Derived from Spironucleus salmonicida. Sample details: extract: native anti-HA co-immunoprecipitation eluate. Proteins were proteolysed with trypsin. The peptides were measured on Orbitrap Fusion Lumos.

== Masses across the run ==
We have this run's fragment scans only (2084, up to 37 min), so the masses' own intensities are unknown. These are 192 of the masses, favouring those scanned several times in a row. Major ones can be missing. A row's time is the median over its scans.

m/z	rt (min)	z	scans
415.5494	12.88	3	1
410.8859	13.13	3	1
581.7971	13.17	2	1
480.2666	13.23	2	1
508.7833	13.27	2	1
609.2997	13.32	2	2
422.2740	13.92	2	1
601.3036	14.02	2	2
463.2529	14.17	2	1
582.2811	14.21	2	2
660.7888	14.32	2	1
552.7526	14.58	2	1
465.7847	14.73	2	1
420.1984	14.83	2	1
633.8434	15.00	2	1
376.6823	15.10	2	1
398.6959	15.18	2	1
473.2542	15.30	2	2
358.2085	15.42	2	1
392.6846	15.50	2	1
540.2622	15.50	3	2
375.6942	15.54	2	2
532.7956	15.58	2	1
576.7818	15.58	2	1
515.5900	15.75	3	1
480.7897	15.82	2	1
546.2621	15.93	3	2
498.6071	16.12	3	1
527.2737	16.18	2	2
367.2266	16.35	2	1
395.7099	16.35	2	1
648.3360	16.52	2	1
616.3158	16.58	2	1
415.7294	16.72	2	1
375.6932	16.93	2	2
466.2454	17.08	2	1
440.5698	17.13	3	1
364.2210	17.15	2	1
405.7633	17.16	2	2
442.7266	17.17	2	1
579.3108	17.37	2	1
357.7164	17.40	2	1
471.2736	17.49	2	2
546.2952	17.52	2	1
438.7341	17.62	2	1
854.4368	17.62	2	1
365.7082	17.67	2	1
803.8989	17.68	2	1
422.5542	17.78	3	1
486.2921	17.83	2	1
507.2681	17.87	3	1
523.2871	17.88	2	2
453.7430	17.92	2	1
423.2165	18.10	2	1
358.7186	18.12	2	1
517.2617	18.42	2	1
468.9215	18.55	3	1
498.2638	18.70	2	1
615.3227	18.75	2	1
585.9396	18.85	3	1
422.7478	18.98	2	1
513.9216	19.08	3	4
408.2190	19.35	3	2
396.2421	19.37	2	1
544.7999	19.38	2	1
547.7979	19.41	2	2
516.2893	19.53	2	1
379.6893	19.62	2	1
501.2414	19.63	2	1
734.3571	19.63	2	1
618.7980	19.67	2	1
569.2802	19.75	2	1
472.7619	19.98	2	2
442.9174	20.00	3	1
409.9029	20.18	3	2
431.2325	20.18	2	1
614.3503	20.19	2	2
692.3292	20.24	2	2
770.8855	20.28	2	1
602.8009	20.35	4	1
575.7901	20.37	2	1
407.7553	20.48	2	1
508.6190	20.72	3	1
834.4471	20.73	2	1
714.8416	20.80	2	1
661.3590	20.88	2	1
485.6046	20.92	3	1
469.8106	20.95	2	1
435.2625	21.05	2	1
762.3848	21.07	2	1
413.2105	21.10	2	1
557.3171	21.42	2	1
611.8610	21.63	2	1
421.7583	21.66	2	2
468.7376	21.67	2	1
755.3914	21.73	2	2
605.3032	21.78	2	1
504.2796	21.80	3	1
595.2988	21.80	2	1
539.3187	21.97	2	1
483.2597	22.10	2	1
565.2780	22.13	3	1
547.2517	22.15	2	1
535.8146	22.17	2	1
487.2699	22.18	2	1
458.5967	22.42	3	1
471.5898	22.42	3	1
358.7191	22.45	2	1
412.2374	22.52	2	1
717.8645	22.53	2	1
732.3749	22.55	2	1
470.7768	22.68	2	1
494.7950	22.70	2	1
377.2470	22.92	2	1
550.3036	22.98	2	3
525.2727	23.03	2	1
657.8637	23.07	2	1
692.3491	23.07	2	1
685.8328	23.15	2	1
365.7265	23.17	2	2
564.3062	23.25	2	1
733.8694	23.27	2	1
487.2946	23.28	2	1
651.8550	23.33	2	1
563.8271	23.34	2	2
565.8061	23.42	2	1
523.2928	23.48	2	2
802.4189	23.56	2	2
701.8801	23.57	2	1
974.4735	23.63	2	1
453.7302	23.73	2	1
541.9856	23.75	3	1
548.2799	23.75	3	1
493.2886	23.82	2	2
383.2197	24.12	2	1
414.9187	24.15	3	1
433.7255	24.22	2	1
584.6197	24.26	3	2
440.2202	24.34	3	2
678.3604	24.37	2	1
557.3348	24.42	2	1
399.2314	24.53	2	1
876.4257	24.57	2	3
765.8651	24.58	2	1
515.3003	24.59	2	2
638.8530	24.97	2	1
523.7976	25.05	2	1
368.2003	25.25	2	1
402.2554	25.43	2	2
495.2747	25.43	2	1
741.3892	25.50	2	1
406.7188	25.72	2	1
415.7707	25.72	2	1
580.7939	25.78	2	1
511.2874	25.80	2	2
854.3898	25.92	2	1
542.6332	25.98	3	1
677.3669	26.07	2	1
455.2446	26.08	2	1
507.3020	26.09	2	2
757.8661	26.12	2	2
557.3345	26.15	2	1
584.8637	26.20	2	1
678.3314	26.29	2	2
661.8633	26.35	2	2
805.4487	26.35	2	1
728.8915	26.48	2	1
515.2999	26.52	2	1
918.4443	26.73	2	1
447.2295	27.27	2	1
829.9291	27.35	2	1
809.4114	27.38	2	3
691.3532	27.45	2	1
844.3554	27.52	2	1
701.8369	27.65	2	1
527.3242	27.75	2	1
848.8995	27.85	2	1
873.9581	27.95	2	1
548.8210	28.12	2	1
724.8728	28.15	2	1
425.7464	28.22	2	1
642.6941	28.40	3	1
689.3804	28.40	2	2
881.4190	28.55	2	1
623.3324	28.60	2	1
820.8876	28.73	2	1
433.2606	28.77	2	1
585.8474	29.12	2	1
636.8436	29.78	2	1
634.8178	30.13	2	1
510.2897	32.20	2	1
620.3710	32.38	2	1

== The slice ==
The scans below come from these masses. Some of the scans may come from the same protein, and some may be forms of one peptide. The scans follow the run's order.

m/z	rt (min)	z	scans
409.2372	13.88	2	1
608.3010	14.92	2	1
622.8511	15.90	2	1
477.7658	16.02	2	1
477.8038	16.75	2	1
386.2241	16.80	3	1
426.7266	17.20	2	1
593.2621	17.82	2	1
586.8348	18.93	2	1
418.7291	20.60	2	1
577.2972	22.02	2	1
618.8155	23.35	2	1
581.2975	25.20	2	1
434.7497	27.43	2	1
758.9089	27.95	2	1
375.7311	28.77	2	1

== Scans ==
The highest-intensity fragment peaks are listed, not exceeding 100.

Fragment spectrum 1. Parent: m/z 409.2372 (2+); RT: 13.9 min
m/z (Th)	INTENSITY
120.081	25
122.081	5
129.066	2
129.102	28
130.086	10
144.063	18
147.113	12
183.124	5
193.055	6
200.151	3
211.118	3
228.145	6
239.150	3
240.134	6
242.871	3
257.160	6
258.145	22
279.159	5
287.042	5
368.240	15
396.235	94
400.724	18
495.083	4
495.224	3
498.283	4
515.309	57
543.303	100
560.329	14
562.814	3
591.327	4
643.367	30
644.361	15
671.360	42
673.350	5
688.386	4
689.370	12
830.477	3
Candidate: RAPAFQK - 0.90
From: Ribosomal protein S13 (SS50377_13328, V6LQJ8)
Fragment ions: 543.303 (b5) | 396.235 (b4) | 515.309 (a5) | 671.360 (b6) | 643.367 (a6) | 129.102 (y1-H2O) | 120.081 (immonium F) | 258.145 (y2-NH3) | 400.724 (p-NH3²⁺) | 368.240 (a4) | 147.113 (y1) | 130.086 (y1-NH3) | 228.145 (b2) | 240.134 (int(APA)) | 257.160 (y2-H2O) | 200.151 (a2) | 211.118 (b2-NH3)

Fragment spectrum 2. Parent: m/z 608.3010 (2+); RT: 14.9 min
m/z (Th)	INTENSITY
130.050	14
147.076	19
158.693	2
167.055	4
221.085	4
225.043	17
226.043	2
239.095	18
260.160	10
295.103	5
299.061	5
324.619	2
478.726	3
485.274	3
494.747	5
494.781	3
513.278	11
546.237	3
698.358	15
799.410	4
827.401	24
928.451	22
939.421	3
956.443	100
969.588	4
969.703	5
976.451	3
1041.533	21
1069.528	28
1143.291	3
Candidate: IRNEGQEEIQ - 0.99
From: NADH oxidase (SS50377_14284, V6LLZ7)
Fragment ions: 956.443 (b8) | 1069.528 (b9) | 827.401 (b7) | 928.451 (a8) | 1041.533 (a9) | 147.076 (y1) | 698.358 (b6) | 130.050 (y1-NH3) | 513.278 (b4) | 260.160 (y2) | 799.410 (a7) | 478.726 (b8²⁺) | 939.421 (b8-NH3)

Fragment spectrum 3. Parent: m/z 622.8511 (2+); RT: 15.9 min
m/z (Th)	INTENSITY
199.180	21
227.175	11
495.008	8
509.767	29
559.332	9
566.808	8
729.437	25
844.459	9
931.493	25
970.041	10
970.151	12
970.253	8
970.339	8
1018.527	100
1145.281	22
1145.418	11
Candidate: LLSSDAVQQRK - 0.99
From: non-specific serine/threonine protein kinase (SS50377_17399, V6LEN4)
Fragment ions: 1018.527 (y9) | 509.767 (y9²⁺) | 931.493 (y8) | 729.437 (y6) | 199.180 (a2) | 227.175 (b2) | 844.459 (y7) | 559.332 (y4)

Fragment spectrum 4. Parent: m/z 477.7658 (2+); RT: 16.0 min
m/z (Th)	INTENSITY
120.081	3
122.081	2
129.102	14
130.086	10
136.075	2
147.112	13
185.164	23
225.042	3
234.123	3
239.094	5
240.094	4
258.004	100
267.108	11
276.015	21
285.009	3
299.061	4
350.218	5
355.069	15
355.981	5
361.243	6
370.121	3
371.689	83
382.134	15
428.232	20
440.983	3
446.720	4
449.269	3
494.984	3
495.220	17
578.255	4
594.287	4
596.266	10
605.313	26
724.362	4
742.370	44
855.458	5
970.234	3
Candidate: VLHEDLTK - 0.99
From: non-specific serine/threonine protein kinase (SS50377_17399, V6LEN4)
Fragment ions: 371.689 (y6²⁺) | 742.370 (y6) | 605.313 (y5) | 185.164 (a2) | 428.232 (y7²⁺) | 495.220 (int(LHED)) | 382.134 (int(HED)) | 129.102 (y1-H2O) | 147.112 (y1) | 267.108 (int(HE)) | 130.086 (y1-NH3) | 361.243 (y3) | 350.218 (b3) | 855.458 (y7) | 724.362 (y6-H2O) | 594.287 (b5)

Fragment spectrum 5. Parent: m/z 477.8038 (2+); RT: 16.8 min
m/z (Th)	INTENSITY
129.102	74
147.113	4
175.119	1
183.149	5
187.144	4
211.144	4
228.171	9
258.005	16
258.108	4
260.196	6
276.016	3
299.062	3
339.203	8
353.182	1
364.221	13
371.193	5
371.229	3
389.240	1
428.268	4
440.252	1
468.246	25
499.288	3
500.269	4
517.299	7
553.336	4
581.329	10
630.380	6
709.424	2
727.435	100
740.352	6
Candidate: VKPIQEIK - 0.99
From: ornithine decarboxylase (SS50377_14207, V6LPI9)
Fragment ions: 727.435 (y6) | 129.102 (y1-H2O) | 468.246 (int(PIQE)) | 364.221 (y6²⁺) | 581.329 (int(PIQEI)) | 228.171 (b2) | 339.203 (b6-H2O²⁺) | 517.299 (y4) | 260.196 (y2) | 630.380 (y5) | 371.193 (int(IQE)) | 147.113 (y1) | 211.144 (b2-NH3) | 258.108 (int(QE)) | 500.269 (y4-NH3) | 428.268 (y7²⁺) | 499.288 (y4-H2O) | 371.229 (y3-H2O) | 709.424 (y6-H2O) | 353.182 (int(IQE-H2O)) | 389.240 (y3)

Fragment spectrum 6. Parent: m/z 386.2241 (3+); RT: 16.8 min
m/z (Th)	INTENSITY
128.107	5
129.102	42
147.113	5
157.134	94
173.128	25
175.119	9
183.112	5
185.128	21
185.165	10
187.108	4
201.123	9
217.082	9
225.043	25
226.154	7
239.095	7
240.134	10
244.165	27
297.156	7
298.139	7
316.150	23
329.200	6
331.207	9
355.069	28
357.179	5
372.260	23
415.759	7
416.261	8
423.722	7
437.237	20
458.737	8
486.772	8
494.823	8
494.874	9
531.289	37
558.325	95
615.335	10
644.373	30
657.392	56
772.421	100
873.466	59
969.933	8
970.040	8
Candidate: AIVTDVGEKPK - 0.99
From: Alcohol dehydrogenase (SS50377_14312, V6LM69)
Fragment ions: 772.421 (y7) | 558.325 (y5) | 157.134 (a2) | 873.466 (y8) | 657.392 (y6) | 129.102 (y1-H2O) | 244.165 (y2) | 173.128 (int(VT-CO)) | 316.150 (int(VTD)) | 372.260 (y3) | 185.128 (b2) | 437.237 (y8²⁺) | 201.123 (int(VT)) | 217.082 (int(TD)) | 486.772 (y9²⁺) | 226.154 (y2-H2O) | 298.139 (int(VTD-H2O)) | 329.200 (y6²⁺) | 183.112 (int(VT-H2O)) | 147.113 (y1)

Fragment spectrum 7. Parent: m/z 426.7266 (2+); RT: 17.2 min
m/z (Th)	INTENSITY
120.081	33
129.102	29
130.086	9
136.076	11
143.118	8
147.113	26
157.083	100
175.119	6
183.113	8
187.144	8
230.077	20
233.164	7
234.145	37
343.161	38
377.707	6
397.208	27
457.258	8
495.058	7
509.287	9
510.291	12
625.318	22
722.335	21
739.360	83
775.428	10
Candidate: INDLYSK - 0.99
From: Alcohol dehydrogenase (SS50377_14312, V6LM69)
Fragment ions: 739.360 (y6) | 343.161 (b3) | 234.145 (y2) | 129.102 (y1-H2O) | 397.208 (y3) | 147.113 (y1) | 625.318 (y5) | 722.335 (y6-NH3) | 230.077 (int(ND)) | 510.291 (y4) | 136.076 (immonium Y) | 130.086 (y1-NH3)

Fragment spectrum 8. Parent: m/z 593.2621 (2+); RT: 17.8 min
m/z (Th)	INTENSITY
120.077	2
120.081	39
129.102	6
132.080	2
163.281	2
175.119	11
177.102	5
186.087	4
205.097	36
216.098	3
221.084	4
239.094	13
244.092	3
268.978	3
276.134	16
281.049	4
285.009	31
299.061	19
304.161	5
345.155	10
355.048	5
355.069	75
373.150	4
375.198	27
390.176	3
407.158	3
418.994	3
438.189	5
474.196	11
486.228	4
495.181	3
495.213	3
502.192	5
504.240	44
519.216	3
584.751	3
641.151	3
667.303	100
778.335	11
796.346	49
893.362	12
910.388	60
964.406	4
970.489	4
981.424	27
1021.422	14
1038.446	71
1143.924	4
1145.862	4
Candidate: FGANEYEAER - 0.99
From: ornithine decarboxylase (SS50377_14207, V6LPI9)
Fragment ions: 667.303 (y5) | 1038.446 (y9) | 910.388 (y7) | 796.346 (y6) | 504.240 (y4) | 120.081 (immonium F) | 205.097 (b2) | 981.424 (y8) | 375.198 (y3) | 276.134 (b3) | 1021.422 (y9-NH3) | 893.362 (y7-NH3) | 778.335 (y6-H2O) | 175.119 (y1) | 502.192 (b5-NH3) | 304.161 (y2) | 177.102 (a2) | 373.150 (b4-NH3) | 486.228 (y4-H2O) | 964.406 (y8-NH3) | 186.087 (int(AN)) | 244.092 (int(NE)) | 390.176 (b4) | 584.751 (p-NH3²⁺) | 519.216 (b5) | 407.158 (int(NEY)) | 216.098 (int(NE-CO))

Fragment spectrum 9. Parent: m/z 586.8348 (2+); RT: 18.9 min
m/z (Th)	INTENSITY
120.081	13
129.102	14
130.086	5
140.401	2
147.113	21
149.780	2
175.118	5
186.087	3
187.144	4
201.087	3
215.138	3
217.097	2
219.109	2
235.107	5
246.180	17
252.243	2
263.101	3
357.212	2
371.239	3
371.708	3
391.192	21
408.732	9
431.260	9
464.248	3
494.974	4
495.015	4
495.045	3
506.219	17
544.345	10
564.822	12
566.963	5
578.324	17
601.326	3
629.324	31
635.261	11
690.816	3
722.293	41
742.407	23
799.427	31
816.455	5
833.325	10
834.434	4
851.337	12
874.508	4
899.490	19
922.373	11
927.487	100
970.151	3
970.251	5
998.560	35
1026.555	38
Candidate: TLREEIGQVK - 0.99
From: ornithine decarboxylase (SS50377_14207, V6LPI9)
Fragment ions: 927.487 (b8) | 1026.555 (b9) | 998.560 (a9) | 799.427 (b7) | 629.324 (b5) | 742.407 (b6) | 147.113 (y1) | 899.490 (a8) | 578.324 (p-NH3²⁺) | 246.180 (y2) | 129.102 (y1-H2O) | 544.345 (y5) | 431.260 (y4) | 130.086 (y1-NH3) | 187.144 (a2) | 371.239 (b3) | 464.248 (b8²⁺) | 601.326 (a5) | 371.708 (b6²⁺) | 186.087 (int(GQ)) | 215.138 (b2) | 357.212 (y3-NH3)
Likely interfering peptide: FDLKTTQAESEDSER, charge 3, m/z 585.94; its peaks: 175.118 (y1) | 263.101 (b2) | 391.192 (y3) | 506.219 (y4) | 635.261 (y5) | 722.293 (y6) | 834.434 (b7) | 851.337 (y7) | 922.373 (y8)

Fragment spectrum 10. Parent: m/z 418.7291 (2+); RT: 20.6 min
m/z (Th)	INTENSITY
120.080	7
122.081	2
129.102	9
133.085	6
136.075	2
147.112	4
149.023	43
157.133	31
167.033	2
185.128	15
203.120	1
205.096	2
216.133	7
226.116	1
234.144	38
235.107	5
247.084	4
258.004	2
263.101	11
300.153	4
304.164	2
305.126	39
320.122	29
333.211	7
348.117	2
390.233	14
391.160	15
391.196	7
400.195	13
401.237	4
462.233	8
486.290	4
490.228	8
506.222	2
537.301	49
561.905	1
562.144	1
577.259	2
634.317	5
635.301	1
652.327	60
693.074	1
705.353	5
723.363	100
Candidate: IADFGVSK - 0.95
From: non-specific serine/threonine protein kinase (SS50377_17399, V6LEN4)
Fragment ions: 723.363 (y7) | 652.327 (y6) | 537.301 (y5) | 234.144 (y2) | 157.133 (a2) | 320.122 (int(DFG)) | 391.160 (int(ADFG)) | 185.128 (b2) | 390.233 (y4) | 263.101 (int(DF)) | 129.102 (y1-H2O) | 391.196 (int(FGVS)) | 216.133 (y2-H2O) | 120.080 (immonium F) | 333.211 (y3) | 235.107 (int(DF-CO)) | 705.353 (y7-H2O) | 634.317 (y6-H2O) | 147.112 (y1) | 300.153 (b3) | 304.164 (int(FGV)) | 205.096 (int(FG)) | 635.301 (y6-NH3)

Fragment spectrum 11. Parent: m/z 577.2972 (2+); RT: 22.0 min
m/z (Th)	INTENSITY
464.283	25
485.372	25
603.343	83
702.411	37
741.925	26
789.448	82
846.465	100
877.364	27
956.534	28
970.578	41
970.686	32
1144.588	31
Candidate: GSYGSVSLVER - 0.90
From: non-specific serine/threonine protein kinase (SS50377_17399, V6LEN4)
Fragment ions: 846.465 (y8) | 603.343 (y5) | 789.448 (y7) | 702.411 (y6)

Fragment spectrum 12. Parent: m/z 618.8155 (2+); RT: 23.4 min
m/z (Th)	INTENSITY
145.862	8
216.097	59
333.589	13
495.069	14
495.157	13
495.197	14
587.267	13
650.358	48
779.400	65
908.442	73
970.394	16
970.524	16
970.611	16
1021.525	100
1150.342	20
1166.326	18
Candidate: SQIEEFVQTR - 0.90
From: Uncharacterized protein (SS50377_26988, A0A9P8LMN8)
Fragment ions: 1021.525 (y8) | 908.442 (y7) | 779.400 (y6) | 216.097 (b2) | 650.358 (y5) | 587.267 (b5)

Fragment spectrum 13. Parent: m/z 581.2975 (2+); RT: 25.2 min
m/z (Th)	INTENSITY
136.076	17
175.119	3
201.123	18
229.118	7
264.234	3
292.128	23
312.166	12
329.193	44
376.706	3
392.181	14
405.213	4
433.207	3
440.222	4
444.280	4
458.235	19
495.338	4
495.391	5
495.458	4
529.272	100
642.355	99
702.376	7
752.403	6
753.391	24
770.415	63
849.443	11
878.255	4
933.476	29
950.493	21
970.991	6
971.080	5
Candidate: DLYQLAEPGR - 0.99
From: ornithine decarboxylase (SS50377_14207, V6LPI9)
Fragment ions: 529.272 (y5) | 642.355 (y6) | 770.415 (y7) | 329.193 (y3) | 933.476 (y8) | 753.391 (y7-NH3) | 292.128 (int(YQ)) | 458.235 (y4) | 201.123 (a2) | 136.076 (immonium Y) | 392.181 (b3) | 312.166 (y3-NH3) | 229.118 (b2) | 752.403 (y7-H2O) | 405.213 (int(LYQ)) | 440.222 (y4-H2O) | 376.706 (y7-H2O²⁺) | 175.119 (y1)

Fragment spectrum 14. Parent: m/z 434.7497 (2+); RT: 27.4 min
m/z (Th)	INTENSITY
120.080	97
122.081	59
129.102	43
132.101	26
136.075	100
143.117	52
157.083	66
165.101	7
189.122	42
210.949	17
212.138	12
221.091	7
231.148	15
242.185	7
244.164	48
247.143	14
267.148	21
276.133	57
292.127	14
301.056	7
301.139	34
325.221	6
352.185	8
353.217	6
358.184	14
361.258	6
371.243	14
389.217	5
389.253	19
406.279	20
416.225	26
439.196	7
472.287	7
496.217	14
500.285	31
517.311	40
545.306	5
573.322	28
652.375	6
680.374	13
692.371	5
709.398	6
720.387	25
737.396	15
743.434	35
Candidate: KIFQYGI - 0.98
From: NLE (NUC135) domain-containing protein (SS50377_15686, V6LJ61)
Fragment ions: 136.075 (immonium Y) | 120.080 (immonium F) | 189.122 (y2) | 517.311 (b4) | 500.285 (b4-NH3) | 132.101 (y1) | 389.253 (b3) | 737.396 (b6) | 371.243 (b3-H2O) | 496.217 (int(FQYG)) | 680.374 (b5) | 352.185 (y3) | 439.196 (int(FQY)) | 242.185 (b2) | 709.398 (a6) | 652.375 (a5) | 361.258 (a3) | 389.217 (int(IFQ))

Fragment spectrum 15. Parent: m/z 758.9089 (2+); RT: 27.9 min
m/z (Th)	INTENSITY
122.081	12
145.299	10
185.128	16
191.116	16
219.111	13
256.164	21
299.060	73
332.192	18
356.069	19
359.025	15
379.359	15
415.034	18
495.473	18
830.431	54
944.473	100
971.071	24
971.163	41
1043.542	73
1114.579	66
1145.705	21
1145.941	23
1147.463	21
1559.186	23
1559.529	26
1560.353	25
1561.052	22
Candidate: ALAFAVNGVDNLGQK - 0.99
From: Alcohol dehydrogenase (SS50377_14312, V6LM69)
Fragment ions: 944.473 (y9) | 1043.542 (y10) | 1114.579 (y11) | 830.431 (y8) | 256.164 (b3) | 332.192 (y3) | 191.116 (int(AF-CO)) | 185.128 (b2) | 219.111 (int(AF))

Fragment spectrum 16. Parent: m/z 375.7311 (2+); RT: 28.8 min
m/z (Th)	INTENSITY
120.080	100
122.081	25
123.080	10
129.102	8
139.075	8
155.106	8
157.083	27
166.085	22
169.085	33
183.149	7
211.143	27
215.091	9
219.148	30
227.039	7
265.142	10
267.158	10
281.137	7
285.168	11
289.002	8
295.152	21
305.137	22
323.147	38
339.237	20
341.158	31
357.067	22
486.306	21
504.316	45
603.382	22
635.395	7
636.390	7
Candidate: unidentified

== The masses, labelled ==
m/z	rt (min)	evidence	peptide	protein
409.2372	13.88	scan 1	RAPAFQK	Ribosomal protein S13 (V6LQJ8)
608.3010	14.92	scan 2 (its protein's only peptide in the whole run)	IRNEGQEEIQ	NADH oxidase (V6LLZ7) (rests on one peptide)
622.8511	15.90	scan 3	LLSSDAVQQRK	non-specific serine/threonine protein kinase (V6LEN4)
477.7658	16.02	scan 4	VLHEDLTK	non-specific serine/threonine protein kinase (V6LEN4)
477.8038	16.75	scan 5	VKPIQEIK	ornithine decarboxylase (V6LPI9)
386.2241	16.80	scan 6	AIVTDVGEKPK	Alcohol dehydrogenase (V6LM69)
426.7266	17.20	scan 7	INDLYSK	Alcohol dehydrogenase (V6LM69)
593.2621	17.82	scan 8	FGANEYEAER	ornithine decarboxylase (V6LPI9)
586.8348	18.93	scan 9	TLREEIGQVK	ornithine decarboxylase (V6LPI9)
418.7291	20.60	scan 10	IADFGVSK	non-specific serine/threonine protein kinase (V6LEN4)
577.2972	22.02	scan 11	GSYGSVSLVER	non-specific serine/threonine protein kinase (V6LEN4)
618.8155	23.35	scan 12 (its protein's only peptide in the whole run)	SQIEEFVQTR	Uncharacterized protein (A0A9P8LMN8) (rests on one peptide)
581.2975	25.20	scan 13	DLYQLAEPGR	ornithine decarboxylase (V6LPI9)
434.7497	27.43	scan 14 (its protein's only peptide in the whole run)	KIFQYGI	NLE (NUC135) domain-containing protein (V6LJ61) (rests on one peptide)
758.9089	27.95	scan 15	ALAFAVNGVDNLGQK	Alcohol dehydrogenase (V6LM69)
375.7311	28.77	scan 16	not assigned	-

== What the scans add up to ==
- Scans 3, 4, 10 and 11: 4 peptides of non-specific serine/threonine protein kinase (SS50377_17399, V6LEN4). These scans cover residues 15-25, 154-169 and 260-270 of its 432 residues.
- Scans 5, 8, 9 and 13: 4 peptides of ornithine decarboxylase (SS50377_14207, V6LPI9). These scans cover residues 171-180, 273-282, 288-297 and 338-345 of its 443 residues.
- Scans 6, 7 and 15: 3 peptides of Alcohol dehydrogenase (SS50377_14312, V6LM69). These scans cover residues 106-120, 217-223 and 296-306 of its 343 residues.